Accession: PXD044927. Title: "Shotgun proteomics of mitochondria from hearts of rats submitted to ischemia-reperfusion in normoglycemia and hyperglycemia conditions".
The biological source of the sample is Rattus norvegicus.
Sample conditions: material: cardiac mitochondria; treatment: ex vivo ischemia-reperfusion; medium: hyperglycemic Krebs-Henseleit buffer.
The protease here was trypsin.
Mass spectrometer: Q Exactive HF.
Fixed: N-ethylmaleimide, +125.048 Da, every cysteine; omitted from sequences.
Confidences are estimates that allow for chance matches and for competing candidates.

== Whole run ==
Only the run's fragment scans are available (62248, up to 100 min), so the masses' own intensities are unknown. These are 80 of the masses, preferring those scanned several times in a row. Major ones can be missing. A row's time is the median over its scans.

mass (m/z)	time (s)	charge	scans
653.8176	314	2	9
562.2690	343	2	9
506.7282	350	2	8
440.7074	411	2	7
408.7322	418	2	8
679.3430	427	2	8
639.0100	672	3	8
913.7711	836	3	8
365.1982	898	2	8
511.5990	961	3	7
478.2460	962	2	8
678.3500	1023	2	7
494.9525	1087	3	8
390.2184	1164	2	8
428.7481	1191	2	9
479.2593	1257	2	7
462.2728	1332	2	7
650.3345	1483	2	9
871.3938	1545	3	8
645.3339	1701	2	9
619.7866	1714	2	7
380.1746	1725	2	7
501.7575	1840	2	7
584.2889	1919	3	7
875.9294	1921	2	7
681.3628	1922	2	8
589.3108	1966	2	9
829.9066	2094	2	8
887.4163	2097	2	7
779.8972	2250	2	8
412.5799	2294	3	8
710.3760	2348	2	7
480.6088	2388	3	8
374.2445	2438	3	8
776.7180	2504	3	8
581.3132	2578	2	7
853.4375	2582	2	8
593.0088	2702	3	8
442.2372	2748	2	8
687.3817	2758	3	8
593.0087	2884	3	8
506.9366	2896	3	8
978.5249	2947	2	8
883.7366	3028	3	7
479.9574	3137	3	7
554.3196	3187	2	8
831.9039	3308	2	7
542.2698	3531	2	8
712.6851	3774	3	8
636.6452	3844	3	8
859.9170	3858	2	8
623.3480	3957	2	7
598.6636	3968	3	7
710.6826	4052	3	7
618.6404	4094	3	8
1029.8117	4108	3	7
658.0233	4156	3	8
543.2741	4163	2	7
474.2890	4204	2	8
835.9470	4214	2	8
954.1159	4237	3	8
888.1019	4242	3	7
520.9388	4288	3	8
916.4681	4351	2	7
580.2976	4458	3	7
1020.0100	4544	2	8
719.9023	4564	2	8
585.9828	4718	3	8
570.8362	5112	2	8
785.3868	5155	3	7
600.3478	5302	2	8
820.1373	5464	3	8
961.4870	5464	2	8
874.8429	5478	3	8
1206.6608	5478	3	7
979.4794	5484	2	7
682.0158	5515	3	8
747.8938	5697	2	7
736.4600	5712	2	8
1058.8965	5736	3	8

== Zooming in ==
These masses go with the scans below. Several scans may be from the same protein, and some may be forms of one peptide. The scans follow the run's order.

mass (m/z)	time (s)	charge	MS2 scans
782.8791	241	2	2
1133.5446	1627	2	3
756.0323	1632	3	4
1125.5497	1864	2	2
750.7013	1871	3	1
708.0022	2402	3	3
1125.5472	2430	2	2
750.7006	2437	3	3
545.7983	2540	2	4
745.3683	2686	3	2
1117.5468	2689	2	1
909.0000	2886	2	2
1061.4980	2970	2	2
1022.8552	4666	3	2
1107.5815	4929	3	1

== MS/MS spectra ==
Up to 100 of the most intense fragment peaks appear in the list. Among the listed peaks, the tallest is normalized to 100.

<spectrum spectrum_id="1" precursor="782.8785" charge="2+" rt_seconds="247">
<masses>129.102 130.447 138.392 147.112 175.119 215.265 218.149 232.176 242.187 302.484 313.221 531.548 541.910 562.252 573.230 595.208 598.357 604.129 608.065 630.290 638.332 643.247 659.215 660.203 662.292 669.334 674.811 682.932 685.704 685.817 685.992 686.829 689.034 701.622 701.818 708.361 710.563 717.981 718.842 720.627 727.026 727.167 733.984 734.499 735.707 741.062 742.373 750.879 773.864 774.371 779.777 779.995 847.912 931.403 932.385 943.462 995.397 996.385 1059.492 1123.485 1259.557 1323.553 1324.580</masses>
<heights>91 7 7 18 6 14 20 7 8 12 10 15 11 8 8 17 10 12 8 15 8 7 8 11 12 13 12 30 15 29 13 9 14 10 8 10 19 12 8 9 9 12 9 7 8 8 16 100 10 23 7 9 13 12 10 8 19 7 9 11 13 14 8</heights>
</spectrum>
Identified fragments: y_1 +K (147.112), y_2 +A (218.149), y_8 (995.397), y_9 +K (1123.485), y_9²⁺ (562.252), y_11 +AE (1323.553), y_11²⁺ (662.292), y_12²⁺ +L (718.842), b_2 +KL (242.187), b_3 +A (313.221), b_8 (943.462), y_1-H2O (129.102), y_8-CH4SO (931.403), y_9-CH4SO (1059.492), y_11-CH4SO²⁺ (630.290), y_12-CH4SO²⁺ (686.829), prec-CH4SO²⁺ (750.879), prec-H2O²⁺ (773.864), prec-NH3²⁺ (774.371)
Call: KLAEKDEEM[Oxidation]EQAK
Probability: 99%
Alternatives: nothing close

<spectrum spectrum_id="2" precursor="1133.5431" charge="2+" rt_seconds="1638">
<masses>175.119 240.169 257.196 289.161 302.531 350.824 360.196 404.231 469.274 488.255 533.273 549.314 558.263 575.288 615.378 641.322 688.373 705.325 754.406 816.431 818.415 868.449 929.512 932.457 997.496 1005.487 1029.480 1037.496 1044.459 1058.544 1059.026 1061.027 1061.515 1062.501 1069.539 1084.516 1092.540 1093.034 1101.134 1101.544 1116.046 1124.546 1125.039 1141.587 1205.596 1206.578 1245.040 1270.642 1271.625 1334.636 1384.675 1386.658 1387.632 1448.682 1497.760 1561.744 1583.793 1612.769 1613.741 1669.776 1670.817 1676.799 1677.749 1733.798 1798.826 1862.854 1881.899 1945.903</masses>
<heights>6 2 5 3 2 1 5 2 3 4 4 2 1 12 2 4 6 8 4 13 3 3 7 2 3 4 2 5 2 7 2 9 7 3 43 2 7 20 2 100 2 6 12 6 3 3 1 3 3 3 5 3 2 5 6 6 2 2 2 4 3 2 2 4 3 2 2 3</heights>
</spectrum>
Identified fragments: y_1 +R (175.119), y_2 +N (289.161), y_3 +A (360.196), y_4 +Q (488.255), y_5 +S (575.288), y_6 +L (688.373), y_7 +Q (816.431), y_8 +I (929.512), y_9 +E (1058.544), y_10 +M[Oxidation] (1205.596), y_11 +E (1334.636), y_12 +N (1448.682), y_13 +L (1561.744), y_14 +D (1676.799), y_15 +G (1733.798), y_16 +E (1862.854), b_2 +KK (257.196), b_3 +M[Oxidation] (404.231), b_4 +E (533.273), b_6 +GD (705.325), b_7 +L (818.415), b_8 +N (932.457), y_5-NH3 (558.263), y_10-CH4SO (1141.587), y_11-CH4SO (1270.642), y_12-CH4SO (1384.675), y_13-CH4SO (1497.760), b_2-NH3 (240.169), b_4-CH4SO (469.274), b_6-CH4SO (641.322), b_7-CH4SO (754.406), b_8-CH4SO (868.449), b_9-CH4SO (997.496), b_9-NH3 (1044.459), b_12-CH4SO (1386.658), b_18-H2O²⁺ (1037.496), prec-CH4SO²⁺ (1101.544), prec-H2O²⁺ (1124.546), prec-NH3²⁺ (1125.039)
Call: KKM[Oxidation]EGDLNEM[Oxidation]EIQLSQANR
Probability: 99%
Alternatives: nothing close

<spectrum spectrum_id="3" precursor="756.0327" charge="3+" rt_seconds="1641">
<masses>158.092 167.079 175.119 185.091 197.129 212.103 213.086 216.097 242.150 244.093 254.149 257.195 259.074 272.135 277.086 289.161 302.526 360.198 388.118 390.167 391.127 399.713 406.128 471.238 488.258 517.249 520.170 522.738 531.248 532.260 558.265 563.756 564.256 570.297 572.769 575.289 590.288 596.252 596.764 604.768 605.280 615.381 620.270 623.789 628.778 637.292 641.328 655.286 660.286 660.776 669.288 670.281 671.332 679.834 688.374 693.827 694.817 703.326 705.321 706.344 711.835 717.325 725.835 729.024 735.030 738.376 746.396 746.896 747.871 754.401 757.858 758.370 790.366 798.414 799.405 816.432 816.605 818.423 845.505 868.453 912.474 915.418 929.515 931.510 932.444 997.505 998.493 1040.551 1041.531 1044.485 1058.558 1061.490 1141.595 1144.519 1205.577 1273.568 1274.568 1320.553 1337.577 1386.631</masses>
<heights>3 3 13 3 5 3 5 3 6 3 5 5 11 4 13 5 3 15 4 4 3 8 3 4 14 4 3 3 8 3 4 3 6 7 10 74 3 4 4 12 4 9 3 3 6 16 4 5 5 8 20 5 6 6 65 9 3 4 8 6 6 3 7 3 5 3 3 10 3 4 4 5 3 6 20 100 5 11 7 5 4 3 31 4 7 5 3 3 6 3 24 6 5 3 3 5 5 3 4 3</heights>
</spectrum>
The same neutral mass as scan 2, in a different charge state and at about the same time. The peaks in common include scan 2's y_3, y_4, y_5, y_6, y_7, y_8, y_9 and y_10.
Identified fragments: y_1 +R (175.119), y_2 +N (289.161), y_3 +A (360.198), y_4 +Q (488.258), y_5 +S (575.289), y_6 +L (688.374), y_7 +Q (816.432), y_8 +I (929.515), y_9 +E (1058.558), y_10 +M[Oxidation] (1205.577), b_2 +KK (257.195), b_5 +M[Oxidation]EG (590.288), b_6 +D (705.321), b_8 +LN (932.444), b_9 +E (1061.490), b_9²⁺ (531.248), b_10²⁺ +M[Oxidation] (604.768), b_11 +E (1337.577), b_11²⁺ (669.288), b_12²⁺ +I (725.835), y_1-NH3 (158.092), y_2-NH3 (272.135), y_4-NH3 (471.238), y_5-NH3 (558.265), y_7-H2O (798.414), y_7-NH3 (799.405), y_7-H2O²⁺ (399.713), y_9-H2O (1040.551), y_9-NH3 (1041.531), y_10-CH4SO (1141.595), b_6-CH4SO (641.328), b_8-CH4SO (868.453), b_8-NH3 (915.418), b_9-NH3²⁺ (522.738), b_10-NH3²⁺ (596.252), b_11-CH4SO (1273.568), b_11-NH3 (1320.553), b_11-H2O²⁺ (660.286), b_11-NH3²⁺ (660.776), b_12-NH3²⁺ (717.325), internal SQ (216.097), internal IQ (242.150), internal NE (244.093), internal M[Oxidation]E-H2O (259.074), internal M[Oxidation]E (277.086), internal EM[Oxidation]E-H2O (388.118), internal M[Oxidation]EI (390.167), internal NEM[Oxidation] (391.127), internal EM[Oxidation]E (406.128), internal NEM[Oxidation]E (520.170), b_11-CH4SO 13C (1274.568)
Call: KKM[Oxidation]EGDLNEM[Oxidation]EIQLSQANR
Probability: 99%
Alternatives: nothing close

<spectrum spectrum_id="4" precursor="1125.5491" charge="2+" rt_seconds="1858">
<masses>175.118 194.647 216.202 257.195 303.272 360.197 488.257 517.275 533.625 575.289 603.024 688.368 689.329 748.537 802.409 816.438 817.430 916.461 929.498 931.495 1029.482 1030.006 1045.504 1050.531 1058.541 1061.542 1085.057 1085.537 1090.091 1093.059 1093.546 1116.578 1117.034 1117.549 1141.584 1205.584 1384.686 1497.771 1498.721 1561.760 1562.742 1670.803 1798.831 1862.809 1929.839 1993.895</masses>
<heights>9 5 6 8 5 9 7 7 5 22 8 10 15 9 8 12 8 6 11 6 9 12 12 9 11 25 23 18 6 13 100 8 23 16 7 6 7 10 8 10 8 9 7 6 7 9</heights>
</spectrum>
Compared with scan 2, this peptide measures about 15.99 Da lighter. Recurring here: that scan's y_4, y_5, y_6, y_7, y_8, y_9, y_10 and y_13. Moved by the same mass: that scan's b_4 to 517.275, b_6 to 689.329, b_7 to 802.409, b_8 to 916.461.
Identified fragments: y_1 +R (175.118), y_3 +AN (360.197), y_4 +Q (488.257), y_5 +S (575.289), y_6 +L (688.368), y_7 +Q (816.438), y_8 +I (929.498), y_9 +E (1058.541), y_10 +M[Oxidation] (1205.584), y_13 +LNE (1561.760), y_17 (1993.895), b_2 +KK (257.195), b_4 +ME (517.275), b_6 +GD (689.329), b_7 +L (802.409), b_8 +N (916.461), b_9 +E (1045.504), b_13 (1562.742), y_10-CH4SO (1141.584), b_13-CH4SO (1498.721), b_18-H2O²⁺ (1029.482), prec-CH4SO²⁺ (1093.546), prec-NH3²⁺ (1117.034)
Call: KKMEGDLNEM[Oxidation]EIQLSQANR
Probability: 99%
Alternatives: nothing close

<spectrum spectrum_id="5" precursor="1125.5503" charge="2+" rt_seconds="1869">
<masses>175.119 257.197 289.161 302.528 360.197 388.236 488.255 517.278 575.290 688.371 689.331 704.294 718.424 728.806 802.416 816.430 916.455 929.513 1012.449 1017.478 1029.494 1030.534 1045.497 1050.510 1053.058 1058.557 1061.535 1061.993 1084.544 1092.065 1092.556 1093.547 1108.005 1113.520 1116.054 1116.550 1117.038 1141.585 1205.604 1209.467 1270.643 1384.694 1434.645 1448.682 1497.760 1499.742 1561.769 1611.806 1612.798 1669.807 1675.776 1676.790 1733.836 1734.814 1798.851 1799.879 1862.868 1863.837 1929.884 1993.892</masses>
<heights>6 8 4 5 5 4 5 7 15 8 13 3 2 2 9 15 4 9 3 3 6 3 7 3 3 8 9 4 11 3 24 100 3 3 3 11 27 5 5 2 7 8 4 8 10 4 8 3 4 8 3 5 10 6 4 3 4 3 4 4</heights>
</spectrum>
Same precursor as scan 4 and at about the same time. Shared peaks include that scan's y_5, y_6, y_7, y_8, y_9, y_10, y_13 and y_17.
Identified fragments: y_1 +R (175.119), y_2 +N (289.161), y_3 +A (360.197), y_4 +Q (488.255), y_5 +S (575.290), y_6 +L (688.371), y_7 +Q (816.430), y_8 +I (929.513), y_9 +E (1058.557), y_10 +M[Oxidation] (1205.604), y_12 +NE (1448.682), y_13 +L (1561.769), y_14 +D (1676.790), y_15 +G (1733.836), y_16 +E (1862.868), y_17 +M (1993.892), b_2 +KK (257.197), b_3 +M (388.236), b_4 +E (517.278), b_6 +GD (689.331), b_7 +L (802.416), b_8 +N (916.455), b_9 +E (1045.497), b_12 +M[Oxidation]EI (1434.645), b_14 +QL (1675.776), y_11-CH4SO (1270.643), y_13-CH4SO (1497.760), y_14-CH4SO (1612.798), y_15-CH4SO (1669.807), y_16-CH4SO (1798.851), y_17-CH4SO (1929.884), b_14-CH4SO (1611.806), b_18-H2O²⁺ (1029.494), prec-CH4SO²⁺ (1093.547), prec-H2O²⁺ (1116.550), prec-NH3²⁺ (1117.038)
Call: KKMEGDLNEM[Oxidation]EIQLSQANR
Probability: 99%
Alternatives: nothing close

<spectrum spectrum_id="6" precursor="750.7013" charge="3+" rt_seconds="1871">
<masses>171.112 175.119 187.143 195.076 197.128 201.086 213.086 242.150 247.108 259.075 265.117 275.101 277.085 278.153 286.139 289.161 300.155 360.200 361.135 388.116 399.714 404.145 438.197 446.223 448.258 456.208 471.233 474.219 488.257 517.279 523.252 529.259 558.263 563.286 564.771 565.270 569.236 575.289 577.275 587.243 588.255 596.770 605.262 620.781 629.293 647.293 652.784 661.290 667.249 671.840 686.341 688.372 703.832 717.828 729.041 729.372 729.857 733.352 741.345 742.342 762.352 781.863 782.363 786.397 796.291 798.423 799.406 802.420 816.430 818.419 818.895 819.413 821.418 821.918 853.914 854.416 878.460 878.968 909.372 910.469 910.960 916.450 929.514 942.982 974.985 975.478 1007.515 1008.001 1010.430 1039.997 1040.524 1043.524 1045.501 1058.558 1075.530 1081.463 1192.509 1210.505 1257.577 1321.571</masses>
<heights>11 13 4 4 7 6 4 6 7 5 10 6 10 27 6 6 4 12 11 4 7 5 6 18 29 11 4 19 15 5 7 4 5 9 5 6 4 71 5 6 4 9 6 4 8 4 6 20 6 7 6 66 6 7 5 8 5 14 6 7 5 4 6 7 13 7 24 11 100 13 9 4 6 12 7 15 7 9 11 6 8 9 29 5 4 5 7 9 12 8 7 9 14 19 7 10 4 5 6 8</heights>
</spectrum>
The same neutral mass as scan 4, in a different charge state and at about the same time. Shared peaks include scan 4's y_1, y_3, y_4, y_5, y_6, y_7, y_8 and y_9.
Identified fragments: y_1 +R (175.119), y_2 +N (289.161), y_3 +A (360.200), y_4 +Q (488.257), y_5 +S (575.289), y_6 +L (688.372), y_7 +Q (816.430), y_8 +I (929.514), y_9 +E (1058.558), b_4 (517.279), b_8 (916.450), b_9 +E (1045.501), b_9²⁺ (523.252), b_10²⁺ +M[Oxidation] (596.770), b_11 +E (1321.571), b_11²⁺ (661.290), b_12²⁺ +I (717.828), b_13²⁺ +Q (781.863), y_4-NH3 (471.233), y_5-NH3 (558.263), y_7-H2O (798.423), y_7-NH3 (799.406), y_7-H2O²⁺ (399.714), b_10-NH3²⁺ (588.255), b_11-CH4SO (1257.577), internal IQ (242.150), internal EM[Oxidation]-H2O (259.075), internal EM[Oxidation] (277.085), internal GDL (286.139), b_13²⁺ 13C (782.363)
Call: KKMEGDLNEM[Oxidation]EIQLSQANR
Probability: 99%
Alternatives: nothing close

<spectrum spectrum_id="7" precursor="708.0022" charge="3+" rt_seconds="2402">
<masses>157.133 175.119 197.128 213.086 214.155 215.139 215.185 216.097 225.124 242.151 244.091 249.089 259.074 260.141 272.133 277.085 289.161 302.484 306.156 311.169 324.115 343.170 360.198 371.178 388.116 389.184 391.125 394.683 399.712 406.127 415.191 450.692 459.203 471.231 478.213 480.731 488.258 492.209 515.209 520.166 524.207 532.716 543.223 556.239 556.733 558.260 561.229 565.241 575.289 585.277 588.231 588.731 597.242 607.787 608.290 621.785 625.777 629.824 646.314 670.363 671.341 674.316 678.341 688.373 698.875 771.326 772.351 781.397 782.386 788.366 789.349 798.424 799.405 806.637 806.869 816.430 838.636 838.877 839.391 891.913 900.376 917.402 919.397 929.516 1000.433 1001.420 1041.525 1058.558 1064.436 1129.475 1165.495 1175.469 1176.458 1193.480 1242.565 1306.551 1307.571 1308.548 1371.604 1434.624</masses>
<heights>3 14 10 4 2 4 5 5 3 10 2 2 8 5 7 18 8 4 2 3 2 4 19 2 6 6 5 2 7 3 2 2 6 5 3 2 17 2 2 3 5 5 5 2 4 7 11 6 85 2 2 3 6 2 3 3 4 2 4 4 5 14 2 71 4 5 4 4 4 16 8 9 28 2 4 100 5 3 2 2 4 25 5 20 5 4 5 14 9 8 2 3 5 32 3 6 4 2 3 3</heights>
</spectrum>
Compared with scan 6, this peptide measures about 128.10 Da lighter. Shared peaks include scan 6's y_2, y_3, y_4, y_5, y_6, y_7, y_8 and y_9. Moved by the same mass, divided by the ion's charge: scan 6's b_4 to 389.184 (b_3 here), b_8 to 788.366 (b_7 here), b_9 to 917.402 (b_8 here), b_9²⁺ to 459.203 (b_8²⁺ here), b_10²⁺ to 532.716 (b_9²⁺ here).
Identified fragments: y_1 +R (175.119), y_2 +N (289.161), y_3 +A (360.198), y_4 +Q (488.258), y_5 +S (575.289), y_6 +L (688.373), y_7 +Q (816.430), y_8 +I (929.516), y_9 +E (1058.558), b_2 +KM (260.141), b_3 +E (389.184), b_5 +GD (561.229), b_6 +L (674.316), b_7 +N (788.366), b_7²⁺ (394.683), b_8 +E (917.402), b_8²⁺ (459.203), b_9 +M[Oxidation] (1064.436), b_9²⁺ (532.716), b_10 +E (1193.480), b_10²⁺ (597.242), b_11 +I (1306.551), b_12 +Q (1434.624), y_2-NH3 (272.133), y_3-NH3 (343.170), y_4-NH3 (471.231), y_5-NH3 (558.260), y_6-H2O (670.363), y_6-NH3 (671.341), y_7-H2O (798.424), y_7-NH3 (799.405), y_7-H2O²⁺ (399.712), y_9-NH3 (1041.525), b_3-H2O (371.178), b_5-H2O (543.223), b_7-NH3 (771.326), b_8-NH3 (900.376), b_8-NH3²⁺ (450.692), b_9-CH4SO (1000.433), b_9-NH3²⁺ (524.207), b_10-CH4SO (1129.475), b_10-H2O (1175.469), b_10-NH3 (1176.458), b_10-H2O²⁺ (588.231), b_10-NH3²⁺ (588.731), b_11-CH4SO (1242.565), internal IQ-CO (214.155), internal SQ (216.097), internal IQ (242.151), internal NE (244.091), internal EM[Oxidation]-CO (249.089), internal EM[Oxidation]-H2O (259.074), internal EM[Oxidation] (277.085), internal EM[Oxidation]E-H2O (388.116), internal NEM[Oxidation] (391.125), internal EM[Oxidation]E (406.127), internal NEM[Oxidation]E (520.166)
Call: KMEGDLNEM[Oxidation]EIQLSQANR
Probability: 99%
Alternatives: nothing close

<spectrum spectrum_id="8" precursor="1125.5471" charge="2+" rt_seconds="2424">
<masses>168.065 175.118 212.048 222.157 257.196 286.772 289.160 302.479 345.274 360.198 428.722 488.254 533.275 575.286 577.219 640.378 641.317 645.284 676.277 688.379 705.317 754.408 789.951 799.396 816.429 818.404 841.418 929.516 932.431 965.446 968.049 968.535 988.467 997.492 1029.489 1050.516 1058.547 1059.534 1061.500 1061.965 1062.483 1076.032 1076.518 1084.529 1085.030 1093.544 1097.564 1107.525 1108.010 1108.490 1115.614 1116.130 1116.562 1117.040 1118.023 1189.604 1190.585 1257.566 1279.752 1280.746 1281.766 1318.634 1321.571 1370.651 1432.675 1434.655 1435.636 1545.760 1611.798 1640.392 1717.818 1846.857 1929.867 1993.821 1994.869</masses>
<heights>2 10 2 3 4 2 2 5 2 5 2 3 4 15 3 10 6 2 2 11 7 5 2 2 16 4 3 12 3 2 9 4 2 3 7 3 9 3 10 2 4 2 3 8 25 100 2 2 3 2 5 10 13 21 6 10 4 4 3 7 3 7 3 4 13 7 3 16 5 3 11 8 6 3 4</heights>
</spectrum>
The same neutral mass as scan 6, in a different charge state, but 9 min later. A modification may sit on another residue here, which would move the fragments between the two sites. Shared peaks include scan 6's y_2, y_3, y_4, y_5, y_6, y_7, y_8 and y_9.
Identified fragments: y_1 +R (175.118), y_2 +N (289.160), y_3 +A (360.198), y_4 +Q (488.254), y_5 +S (575.286), y_6 +L (688.379), y_7 +Q (816.429), y_8 +I (929.516), y_9 +E (1058.547), y_10 +M (1189.604), y_11 +E (1318.634), y_12 +N (1432.675), y_13 +L (1545.760), y_15 +GD (1717.818), y_16 +E (1846.857), b_2 +KK (257.196), b_4 +M[Oxidation]E (533.275), b_6 +GD (705.317), b_7 +L (818.404), b_9 +NE (1061.500), b_11 +ME (1321.571), b_12 +I (1434.655), y_7-NH3 (799.396), b_7-CH4SO (754.408), b_9-CH4SO (997.492), b_11-CH4SO (1257.566), b_12-CH4SO (1370.651), b_14-CH4SO (1611.798), b_18-H2O²⁺ (1029.489), prec-CH4SO²⁺ (1093.544), prec-NH3²⁺ (1117.040)
Call: KKM[Oxidation]EGDLNEMEIQLSQANR
Probability: 99%
Alternatives: nothing close

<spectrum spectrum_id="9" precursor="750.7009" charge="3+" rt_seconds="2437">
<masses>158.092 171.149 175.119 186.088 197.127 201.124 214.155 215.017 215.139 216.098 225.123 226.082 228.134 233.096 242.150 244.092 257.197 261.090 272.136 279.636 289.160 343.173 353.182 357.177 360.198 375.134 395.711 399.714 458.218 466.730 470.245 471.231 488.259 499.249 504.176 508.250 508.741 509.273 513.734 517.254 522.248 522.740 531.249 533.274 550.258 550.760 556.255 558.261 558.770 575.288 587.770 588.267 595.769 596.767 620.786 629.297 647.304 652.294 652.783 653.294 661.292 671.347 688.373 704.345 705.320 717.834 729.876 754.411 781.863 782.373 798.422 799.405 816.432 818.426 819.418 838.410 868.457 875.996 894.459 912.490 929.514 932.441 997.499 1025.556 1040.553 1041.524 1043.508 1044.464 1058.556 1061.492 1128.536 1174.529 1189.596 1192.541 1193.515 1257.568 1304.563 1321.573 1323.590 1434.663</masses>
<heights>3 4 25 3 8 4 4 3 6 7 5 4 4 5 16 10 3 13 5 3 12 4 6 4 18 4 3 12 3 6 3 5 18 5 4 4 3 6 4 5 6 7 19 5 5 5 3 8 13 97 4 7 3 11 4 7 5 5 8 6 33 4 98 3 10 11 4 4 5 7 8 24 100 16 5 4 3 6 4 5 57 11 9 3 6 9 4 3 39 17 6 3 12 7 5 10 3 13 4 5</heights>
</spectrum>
The same precursor as scan 6, but 9 min later. A modification may sit on another residue here, which would move the fragments between the two sites. Shared peaks include scan 6's y_2, y_3, y_4, y_5, y_6, y_7, y_8 and y_9.
Identified fragments: y_1 +R (175.119), y_2 +N (289.160), y_3 +A (360.198), y_4 +Q (488.259), y_5 +S (575.288), y_6 +L (688.373), y_7 +Q (816.432), y_8 +I (929.514), y_9 +E (1058.556), y_10 +M (1189.596), b_2 +KK (257.197), b_4 +M[Oxidation]E (533.274), b_6 +GD (705.320), b_8 +LN (932.441), b_8²⁺ (466.730), b_9 +E (1061.492), b_9²⁺ (531.249), b_10 +M (1192.541), b_10²⁺ (596.767), b_11 +E (1321.573), b_11²⁺ (661.292), b_12 +I (1434.663), b_12²⁺ (717.834), b_13²⁺ +Q (781.863), b_14²⁺ +L (838.410), y_1-NH3 (158.092), y_2-NH3 (272.136), y_3-NH3 (343.173), y_4-H2O (470.245), y_4-NH3 (471.231), y_5-NH3 (558.261), y_5-NH3²⁺ (279.636), y_6-NH3 (671.347), y_7-H2O (798.422), y_7-NH3 (799.405), y_7-H2O²⁺ (399.714), y_8-NH3 (912.490), y_9-H2O (1040.553), y_9-NH3 (1041.524), b_7-CH4SO (754.411), b_8-CH4SO (868.457), b_8-NH3²⁺ (458.218), b_9-CH4SO (997.499), b_9-NH3 (1044.464), b_9-H2O²⁺ (522.248), b_9-NH3²⁺ (522.740), b_10-CH4SO (1128.536), b_10-H2O (1174.529), b_10-H2O²⁺ (587.770), b_11-CH4SO (1257.568), b_11-NH3²⁺ (652.783), internal AN (186.088), internal LS (201.124), internal IQ-CO (214.155), internal SQ (216.098), internal NE-H2O (226.082), internal LN (228.134), internal EM-CO (233.096), internal IQ (242.150), internal NE (244.092), internal EM (261.090), internal LNE (357.177), internal NEM (375.134), internal NEME (504.176)
Call: KKM[Oxidation]EGDLNEMEIQLSQANR
Probability: 99%
Alternatives: nothing close

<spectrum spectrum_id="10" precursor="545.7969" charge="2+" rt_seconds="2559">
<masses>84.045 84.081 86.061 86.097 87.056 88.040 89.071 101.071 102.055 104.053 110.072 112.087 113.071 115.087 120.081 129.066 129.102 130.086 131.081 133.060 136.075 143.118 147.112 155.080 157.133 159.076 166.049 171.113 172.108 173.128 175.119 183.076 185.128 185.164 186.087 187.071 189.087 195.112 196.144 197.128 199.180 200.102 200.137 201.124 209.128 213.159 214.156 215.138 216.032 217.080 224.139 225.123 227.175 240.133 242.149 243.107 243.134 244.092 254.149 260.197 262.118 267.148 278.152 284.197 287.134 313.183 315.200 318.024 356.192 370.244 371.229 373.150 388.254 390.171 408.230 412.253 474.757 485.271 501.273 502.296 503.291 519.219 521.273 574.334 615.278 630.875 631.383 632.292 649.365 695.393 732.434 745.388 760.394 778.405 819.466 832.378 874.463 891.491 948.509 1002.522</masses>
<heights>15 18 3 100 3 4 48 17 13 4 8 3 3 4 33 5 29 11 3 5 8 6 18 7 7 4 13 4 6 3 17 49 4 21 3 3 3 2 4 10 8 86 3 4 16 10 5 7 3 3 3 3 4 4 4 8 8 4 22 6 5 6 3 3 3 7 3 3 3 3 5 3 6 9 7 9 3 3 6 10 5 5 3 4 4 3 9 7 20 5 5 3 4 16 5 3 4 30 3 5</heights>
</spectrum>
Identified fragments: y_1 +K (147.112), y_2 +I (260.197), y_3 +Q (388.254), y_4 +N (502.296), y_5 +F (649.365), y_6 +E (778.405), y_7 +L (891.491), b_2 +AQ (200.102), b_3 +L (313.183), y_1-H2O (129.102), y_1-NH3 (130.086), y_3-H2O (370.244), y_3-NH3 (371.229), y_4-NH3 (485.271), y_6-H2O (760.394), y_7-NH3 (874.463), y_8-NH3 (1002.522), y_8-H2O²⁺ (501.273), b_2-NH3 (183.076), a_2 (172.108), internal QL-CO (214.156), internal LE-CO (215.138), internal LE-H2O (225.123), internal QL (242.149), internal NQ (243.107), internal LE (243.134), internal FN (262.118), internal NQI (356.192), internal EFNQ (519.219), imm. E-H2O (84.045), imm. K-NH3 (84.081), imm. L/I (86.097), imm. N (87.056), imm. Q (101.071), imm. E (102.055), imm. F (120.081)
Call: AQLEFNQIK
Probability: 99%
Alternatives: nothing close

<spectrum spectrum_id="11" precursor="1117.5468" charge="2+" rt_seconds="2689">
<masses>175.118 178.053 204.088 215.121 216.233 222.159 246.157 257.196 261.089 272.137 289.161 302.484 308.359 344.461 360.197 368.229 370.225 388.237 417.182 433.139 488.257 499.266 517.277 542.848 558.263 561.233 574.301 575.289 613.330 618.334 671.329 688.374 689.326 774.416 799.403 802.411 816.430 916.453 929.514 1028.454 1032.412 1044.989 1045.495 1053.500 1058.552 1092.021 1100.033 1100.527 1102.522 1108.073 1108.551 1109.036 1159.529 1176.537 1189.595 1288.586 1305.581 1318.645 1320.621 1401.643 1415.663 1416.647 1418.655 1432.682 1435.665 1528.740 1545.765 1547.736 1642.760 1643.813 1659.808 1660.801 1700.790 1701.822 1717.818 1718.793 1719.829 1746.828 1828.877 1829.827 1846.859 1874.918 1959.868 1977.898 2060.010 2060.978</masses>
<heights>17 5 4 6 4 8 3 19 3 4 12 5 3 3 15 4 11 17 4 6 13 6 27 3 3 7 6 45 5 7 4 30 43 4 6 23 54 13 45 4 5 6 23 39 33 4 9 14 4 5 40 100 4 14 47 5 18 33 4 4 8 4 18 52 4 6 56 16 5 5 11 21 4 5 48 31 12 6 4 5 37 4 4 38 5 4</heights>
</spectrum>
Compared with scan 8, this peptide measures about 16.00 Da lighter. Shared peaks include scan 8's y_8, y_9, y_10, y_11, y_12, y_13, y_15 and y_16. Shifted by that mass: scan 8's b_4 to 517.277, b_6 to 689.326, b_7 to 802.411, b_9 to 1045.495, b_11 to 1305.581.
Identified fragments: y_1 +R (175.118), y_2 +N (289.161), y_3 +A (360.197), y_4 +Q (488.257), y_5 +S (575.289), y_6 +L (688.374), y_7 +Q (816.430), y_8 +I (929.514), y_9 +E (1058.552), y_10 +M (1189.595), y_11 +E (1318.645), y_12 +N (1432.682), y_13 +L (1545.765), y_14 +D (1660.801), y_15 +G (1717.818), y_16 +E (1846.859), y_17 +M (1977.898), y_18²⁺ +K (1053.500), b_2 +KK (257.196), b_3 +M (388.237), b_4 +E (517.277), b_5 +G (574.301), b_6 +D (689.326), b_7 +L (802.411), b_8 +N (916.453), b_9 +E (1045.495), b_10 +M (1176.537), b_11 +E (1305.581), b_12 +I (1418.655), b_14 +QL (1659.808), b_15 +S (1746.828), y_2-NH3 (272.137), y_5-NH3 (558.263), y_7-NH3 (799.403), y_12-NH3 (1415.663), y_15-NH3 (1700.790), y_16-NH3 (1829.827), y_17-H2O (1959.868), y_18-NH3²⁺ (1044.989), b_3-H2O (370.225), b_4-H2O (499.266), b_12-NH3 (1401.643), a_7 (774.416), prec-H2O²⁺ (1108.551), prec-NH3²⁺ (1109.036), internal ME (261.089), internal MEGD (433.139)
Call: KKMEGDLNEMEIQLSQANR
Probability: 99%
Alternatives: nothing close

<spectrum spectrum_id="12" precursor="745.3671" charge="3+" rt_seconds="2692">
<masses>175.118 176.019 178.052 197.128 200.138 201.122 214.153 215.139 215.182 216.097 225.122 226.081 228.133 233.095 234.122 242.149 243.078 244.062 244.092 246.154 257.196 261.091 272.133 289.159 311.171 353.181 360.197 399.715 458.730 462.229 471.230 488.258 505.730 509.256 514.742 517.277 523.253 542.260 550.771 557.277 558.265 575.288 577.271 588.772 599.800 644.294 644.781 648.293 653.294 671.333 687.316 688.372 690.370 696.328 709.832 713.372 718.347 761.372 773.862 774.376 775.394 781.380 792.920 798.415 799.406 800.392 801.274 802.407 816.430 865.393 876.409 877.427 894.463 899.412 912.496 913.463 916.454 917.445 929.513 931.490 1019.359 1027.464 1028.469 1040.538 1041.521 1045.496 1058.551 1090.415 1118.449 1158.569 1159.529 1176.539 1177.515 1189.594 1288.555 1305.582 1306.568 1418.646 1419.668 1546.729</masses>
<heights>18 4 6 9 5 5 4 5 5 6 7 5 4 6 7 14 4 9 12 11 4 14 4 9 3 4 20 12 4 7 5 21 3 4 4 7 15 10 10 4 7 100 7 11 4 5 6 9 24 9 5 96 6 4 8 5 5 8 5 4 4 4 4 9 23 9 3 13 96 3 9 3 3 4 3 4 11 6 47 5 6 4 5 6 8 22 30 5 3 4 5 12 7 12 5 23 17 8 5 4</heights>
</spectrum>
Same neutral mass as scan 11, in a different charge state and at about the same time. Recurring here: that scan's y_3, y_4, y_5, y_6, y_7, y_8, y_9 and y_10.
Identified fragments: y_1 +R (175.118), y_2 +N (289.159), y_3 +A (360.197), y_4 +Q (488.258), y_5 +S (575.288), y_6 +L (688.372), y_7 +Q (816.430), y_8 +I (929.513), y_9 +E (1058.551), y_10 +M (1189.594), b_2 +KK (257.196), b_4 +ME (517.277), b_7 +GDL (802.407), b_8 +N (916.454), b_8²⁺ (458.730), b_9 +E (1045.496), b_9²⁺ (523.253), b_10 +M (1176.539), b_10²⁺ (588.772), b_11 +E (1305.582), b_11²⁺ (653.294), b_12 +I (1418.646), b_12²⁺ (709.832), b_13 +Q (1546.729), b_13²⁺ (773.862), y_2-NH3 (272.133), y_4-NH3 (471.230), y_5-NH3 (558.265), y_7-H2O (798.415), y_7-NH3 (799.406), y_7-H2O²⁺ (399.715), y_8-NH3 (912.496), y_9-H2O (1040.538), y_9-NH3 (1041.521), b_5-NH3 (557.277), b_9-NH3 (1028.469), b_9-NH3²⁺ (514.742), b_11-NH3 (1288.555), b_11-H2O²⁺ (644.294), b_11-NH3²⁺ (644.781), internal LN-CO (200.138), internal LS (201.122), internal IQ-CO (214.153), internal SQ (216.097), internal NE-H2O (226.081), internal LN (228.133), internal ME-CO (233.095), internal IQ (242.149), internal ME-H2O (243.078), internal NE (244.092), internal ME (261.091)
Call: KKMEGDLNEMEIQLSQANR
Probability: 99%
Alternatives: nothing close

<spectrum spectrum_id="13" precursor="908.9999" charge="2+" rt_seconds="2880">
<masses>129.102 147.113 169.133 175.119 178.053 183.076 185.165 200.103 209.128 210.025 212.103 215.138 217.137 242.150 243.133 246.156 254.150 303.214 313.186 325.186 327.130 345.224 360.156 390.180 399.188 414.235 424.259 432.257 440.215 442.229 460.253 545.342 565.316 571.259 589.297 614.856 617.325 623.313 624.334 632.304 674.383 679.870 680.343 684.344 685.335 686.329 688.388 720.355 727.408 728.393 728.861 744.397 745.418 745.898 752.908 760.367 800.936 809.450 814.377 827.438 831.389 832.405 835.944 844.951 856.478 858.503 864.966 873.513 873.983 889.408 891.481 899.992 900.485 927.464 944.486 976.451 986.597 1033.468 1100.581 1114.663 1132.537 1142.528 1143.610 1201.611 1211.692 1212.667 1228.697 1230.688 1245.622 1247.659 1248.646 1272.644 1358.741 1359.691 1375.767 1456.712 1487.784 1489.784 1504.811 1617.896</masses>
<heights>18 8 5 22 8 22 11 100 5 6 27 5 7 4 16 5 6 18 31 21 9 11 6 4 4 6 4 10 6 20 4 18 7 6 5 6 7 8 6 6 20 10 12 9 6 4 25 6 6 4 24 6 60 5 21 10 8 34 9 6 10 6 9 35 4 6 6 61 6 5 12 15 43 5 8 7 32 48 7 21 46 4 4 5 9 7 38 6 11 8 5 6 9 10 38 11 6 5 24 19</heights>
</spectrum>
Against scan 10, this peptide measures about 726.41 Da heavier. Shared peaks include scan 10's b_2, b_3 and y_1. Shifted by that mass: scan 10's y_2 to 986.597 (y_8 here), y_3 to 1114.663 (y_9 here), y_4 to 1228.697 (y_10 here), y_5 to 1375.767 (y_11 here), y_6 to 1504.811 (y_12 here).
Identified fragments: y_1 +K (147.113), y_2 +R (303.214), y_3 +E (432.257), y_4 +I (545.342), y_5 +E (674.383), y_6 +A (745.418), y_7 +K (873.513), y_8 +I (986.597), y_9 +Q (1114.663), y_10 +N (1228.697), y_10²⁺ (614.856), y_11 +F (1375.767), y_11²⁺ (688.388), y_12 +E (1504.811), y_12²⁺ (752.908), y_13 +L (1617.896), y_13²⁺ (809.450), b_2 +AQ (200.103), b_3 +L (313.186), b_4 +E (442.229), b_5 +F (589.297), b_8 +NQI (944.486), b_10 +KA (1143.610), b_14²⁺ (835.944), y_1-H2O (129.102), y_6-H2O (727.408), y_6-NH3 (728.393), y_11-NH3 (1358.741), y_11-NH3²⁺ (679.870), y_12-NH3 (1487.784), y_12-NH3²⁺ (744.397), y_13-NH3²⁺ (800.936), y_14-NH3²⁺ (864.966), b_2-NH3 (183.076), b_6-H2O (685.335), b_7-NH3 (814.377), b_8-NH3 (927.464), b_14-NH3²⁺ (827.438), a_4 (414.235), prec-H2O²⁺ (899.992), prec-NH3²⁺ (900.485), internal LE-CO (215.138), internal QL (242.150), internal LE (243.133), internal FNQ (390.180)
Call: AQLEFNQIKAEIERK
Probability: 99%
Alternatives: nothing close
Likely co-fragmented peptide: IMDPNIVGSEHYDVAR [z=2] - y_1 (175.119), y_2 (246.156), y_3 (345.224), b_3 (360.156), y_4 (460.253), y_5 (623.313), y_6 (760.367), y_8 (976.451), y_9 (1033.468), y_10 (1132.537), y_11 (1245.622), y_13 (1456.712)

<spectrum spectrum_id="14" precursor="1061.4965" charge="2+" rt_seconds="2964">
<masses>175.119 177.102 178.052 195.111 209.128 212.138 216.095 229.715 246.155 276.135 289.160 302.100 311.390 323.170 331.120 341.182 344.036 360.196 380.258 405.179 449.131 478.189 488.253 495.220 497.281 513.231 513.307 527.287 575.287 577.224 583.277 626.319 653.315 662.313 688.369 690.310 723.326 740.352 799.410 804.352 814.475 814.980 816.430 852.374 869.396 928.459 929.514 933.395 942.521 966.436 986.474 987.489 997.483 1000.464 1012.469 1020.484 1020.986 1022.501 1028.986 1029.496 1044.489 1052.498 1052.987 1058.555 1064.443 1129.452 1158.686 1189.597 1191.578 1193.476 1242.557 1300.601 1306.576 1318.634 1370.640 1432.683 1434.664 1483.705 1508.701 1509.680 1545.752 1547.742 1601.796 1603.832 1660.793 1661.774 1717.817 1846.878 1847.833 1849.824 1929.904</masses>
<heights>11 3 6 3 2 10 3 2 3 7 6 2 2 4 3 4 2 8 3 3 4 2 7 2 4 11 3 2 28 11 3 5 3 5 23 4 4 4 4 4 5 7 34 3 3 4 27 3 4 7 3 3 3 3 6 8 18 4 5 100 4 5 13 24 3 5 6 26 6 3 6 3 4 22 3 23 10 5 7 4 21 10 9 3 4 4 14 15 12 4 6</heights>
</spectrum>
Same neutral mass as scan 7, in a different charge state, but 9 min later. A modification may sit on another residue here, which would move the fragments between the two sites. Recurring here: scan 7's y_2, y_3, y_4, y_5, y_6, y_7, y_8 and y_9.
Identified fragments: y_1 +R (175.119), y_2 +N (289.160), y_3 +A (360.196), y_4 +Q (488.253), y_5 +S (575.287), y_6 +L (688.369), y_7 +Q (816.430), y_8 +I (929.514), y_9 +E (1058.555), y_10 +M (1189.597), y_11 +E (1318.634), y_12 +N (1432.683), y_13 +L (1545.752), y_14 +D (1660.793), y_15 +G (1717.817), y_16 +E (1846.878), b_2 +KM[Oxidation] (276.135), b_3 +E (405.179), b_5 +GD (577.224), b_6 +L (690.310), b_7 +N (804.352), b_8 +E (933.395), b_9 +M (1064.443), b_10 +E (1193.476), b_11 +I (1306.576), y_7-NH3 (799.410), b_2-CH4SO (212.138), b_3-CH4SO (341.182), b_5-CH4SO (513.231), b_7-CH4SO (740.352), b_8-CH4SO (869.396), b_11-CH4SO (1242.557), b_13-CH4SO (1483.705), a_6 (662.313), prec-CH4SO²⁺ (1029.496), prec-H2O²⁺ (1052.498), prec-NH3²⁺ (1052.987), internal M[Oxidation]EGD (449.131)
Call: KM[Oxidation]EGDLNEMEIQLSQANR
Probability: 99%
Alternatives: nothing close

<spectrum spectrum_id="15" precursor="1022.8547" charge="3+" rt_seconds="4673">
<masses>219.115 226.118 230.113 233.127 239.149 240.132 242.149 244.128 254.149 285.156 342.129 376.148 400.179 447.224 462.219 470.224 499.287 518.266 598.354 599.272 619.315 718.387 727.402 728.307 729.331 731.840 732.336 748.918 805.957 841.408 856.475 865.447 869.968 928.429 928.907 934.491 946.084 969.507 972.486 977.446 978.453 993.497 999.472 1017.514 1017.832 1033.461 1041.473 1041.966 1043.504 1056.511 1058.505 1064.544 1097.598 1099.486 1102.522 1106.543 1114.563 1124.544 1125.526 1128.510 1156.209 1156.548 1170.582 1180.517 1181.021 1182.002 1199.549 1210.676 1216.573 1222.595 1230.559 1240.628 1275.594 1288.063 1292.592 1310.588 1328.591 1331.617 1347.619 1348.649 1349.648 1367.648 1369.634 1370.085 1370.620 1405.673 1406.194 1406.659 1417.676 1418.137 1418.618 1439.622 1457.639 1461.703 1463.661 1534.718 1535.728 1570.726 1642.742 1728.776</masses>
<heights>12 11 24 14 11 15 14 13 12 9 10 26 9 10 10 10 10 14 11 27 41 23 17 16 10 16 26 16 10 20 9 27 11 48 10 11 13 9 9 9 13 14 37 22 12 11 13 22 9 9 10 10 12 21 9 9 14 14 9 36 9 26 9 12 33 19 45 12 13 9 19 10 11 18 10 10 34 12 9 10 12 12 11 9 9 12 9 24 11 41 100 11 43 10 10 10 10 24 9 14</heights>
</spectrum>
Identified fragments: y_4 (462.219), y_5 +H (599.272), y_6 +E (728.307), y_7 +L (841.408), y_8 +S (928.429), y_9 +A (999.472), y_10 +E (1128.510), y_11 +A (1199.549), y_12 +E (1328.591), y_13 +E (1457.639), y_13²⁺ (729.331), y_14 +L (1570.726), y_16 +SA (1728.776), y_20²⁺ (1106.543), y_21²⁺ +K (1170.582), b_4 (499.287), b_5 +V (598.354), b_6 +E (727.402), b_13²⁺ (748.918), b_15²⁺ +LE (869.968), b_16²⁺ +E (934.491), y_12-H2O (1310.588), y_13-H2O (1439.622), y_19-NH3²⁺ (1041.473), b_2-H2O (239.149), b_2-NH3 (240.132), y_19-NH3²⁺ 13C (1041.966)
Call: KQLEVEKLELQSALEEAEASLEHEEGK
Probability: 99%
Alternatives: nothing close

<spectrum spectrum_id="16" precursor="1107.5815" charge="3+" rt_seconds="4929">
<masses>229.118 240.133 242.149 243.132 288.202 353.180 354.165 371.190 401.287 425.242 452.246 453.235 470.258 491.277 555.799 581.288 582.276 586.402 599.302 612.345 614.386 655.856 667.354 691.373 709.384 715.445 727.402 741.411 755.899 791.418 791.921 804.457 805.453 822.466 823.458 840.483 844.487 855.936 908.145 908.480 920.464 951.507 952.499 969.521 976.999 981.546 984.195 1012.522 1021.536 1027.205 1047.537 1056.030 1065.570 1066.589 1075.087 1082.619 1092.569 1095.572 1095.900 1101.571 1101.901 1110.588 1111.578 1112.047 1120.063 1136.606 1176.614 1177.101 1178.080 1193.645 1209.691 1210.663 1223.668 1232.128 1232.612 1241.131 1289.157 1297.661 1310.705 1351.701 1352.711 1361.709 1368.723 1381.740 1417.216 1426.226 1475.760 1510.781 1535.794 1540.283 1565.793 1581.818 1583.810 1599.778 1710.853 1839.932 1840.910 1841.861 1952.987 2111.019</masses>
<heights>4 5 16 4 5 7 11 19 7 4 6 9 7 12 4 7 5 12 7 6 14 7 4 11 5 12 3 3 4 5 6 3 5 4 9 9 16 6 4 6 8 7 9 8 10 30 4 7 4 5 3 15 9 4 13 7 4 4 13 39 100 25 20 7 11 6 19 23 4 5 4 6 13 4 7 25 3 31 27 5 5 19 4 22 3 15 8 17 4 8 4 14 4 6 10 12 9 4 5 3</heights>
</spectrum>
Identified fragments: y_2 +LR (288.202), y_3 +I (401.287), y_5 +GK (586.402), y_6 +E (715.445), y_7 +E (844.487), y_8 +H (981.546), y_8²⁺ (491.277), y_9 +E (1110.588), y_9²⁺ (555.799), y_10 +L (1223.668), y_10²⁺ (612.345), y_11 +S (1310.705), y_11²⁺ (655.856), y_12 +A (1381.740), y_12²⁺ (691.373), y_13 +E (1510.781), y_13²⁺ (755.899), y_14 +A (1581.818), y_14²⁺ (791.418), y_15 +E (1710.853), y_15²⁺ (855.936), y_16²⁺ +E (920.464), y_17 +L (1952.987), y_17²⁺ (976.999), y_18²⁺ +A (1012.522), y_19²⁺ +S (1056.030), y_20²⁺ +Q (1120.063), y_21²⁺ +L (1176.614), y_22²⁺ +E (1241.131), y_23²⁺ +L (1297.661), y_24²⁺ +K (1361.709), y_25²⁺ +E (1426.226), y_26²⁺ +V (1475.760), y_27²⁺ +E (1540.283), b_2 +QL (242.149), b_3 +E (371.190), b_4 +V (470.258), b_5 +E (599.302), b_6 +K (727.402), b_7 +L (840.483), b_8 +E (969.521), b_9 +L (1082.619), b_10 +Q (1210.663), b_12 +SA (1368.723), b_13²⁺ +L (741.411), y_9-H2O (1092.569), y_22-H2O²⁺ (1232.128), y_22-NH3²⁺ (1232.612), y_23-NH3²⁺ (1289.157), y_24-H2O²⁺ (1352.711), y_25-H2O²⁺ (1417.216), b_3-H2O (353.180), b_3-NH3 (354.165), b_4-H2O (452.246), b_4-NH3 (453.235), b_5-H2O (581.288), b_5-NH3 (582.276), b_6-H2O (709.384), b_7-H2O (822.466), b_7-NH3 (823.458), b_8-H2O (951.507), b_8-NH3 (952.499), b_9-NH3 (1065.570), b_10-NH3 (1193.645), b_12-NH3 (1351.701), prec-H2O³⁺ (1101.571), prec-NH3³⁺ (1101.901), internal EV (229.118), internal LE (243.132), y_14²⁺ 13C (791.921)
Call: QLEVEKLELQSALEEAEASLEHEEGKILR
Probability: 99%
Alternatives: nothing close

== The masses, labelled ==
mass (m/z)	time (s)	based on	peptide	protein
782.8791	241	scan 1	KLAEKDEEM[Oxidation]EQAK	Myh6 (or a close relative)
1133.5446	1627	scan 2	KKM[Oxidation]EGDLNEM[Oxidation]EIQLSQANR	Myh6
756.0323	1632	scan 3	KKM[Oxidation]EGDLNEM[Oxidation]EIQLSQANR	Myh6
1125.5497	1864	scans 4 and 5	KKMEGDLNEM[Oxidation]EIQLSQANR	Myh6
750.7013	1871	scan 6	KKMEGDLNEM[Oxidation]EIQLSQANR	Myh6
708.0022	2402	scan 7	KMEGDLNEM[Oxidation]EIQLSQANR	Myh6
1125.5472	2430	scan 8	KKM[Oxidation]EGDLNEMEIQLSQANR	Myh6
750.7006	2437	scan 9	KKM[Oxidation]EGDLNEMEIQLSQANR	Myh6
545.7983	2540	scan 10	AQLEFNQIK	Myh6 (or a close relative)
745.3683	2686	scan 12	KKMEGDLNEMEIQLSQANR	Myh6
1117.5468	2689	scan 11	KKMEGDLNEMEIQLSQANR	Myh6
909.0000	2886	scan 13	AQLEFNQIKAEIERK	Myh6 (or a close relative)
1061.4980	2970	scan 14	KM[Oxidation]EGDLNEMEIQLSQANR	Myh6
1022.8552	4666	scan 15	KQLEVEKLELQSALEEAEASLEHEEGK	Myh6
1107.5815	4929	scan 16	QLEVEKLELQSALEEAEASLEHEEGKILR	Myh6

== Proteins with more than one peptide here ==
- Scans 1, 2, 3, 4, 5, 6, 7, 8, 9, 10, 11, 12, 13, 14, 15 and 16: 7 peptides of Myosin-6 (Myh6, P02563). These scans cover residues 1532-1588 and 1617-1635 of its 1938 residues. 3 of the peptides could also come from a close relative.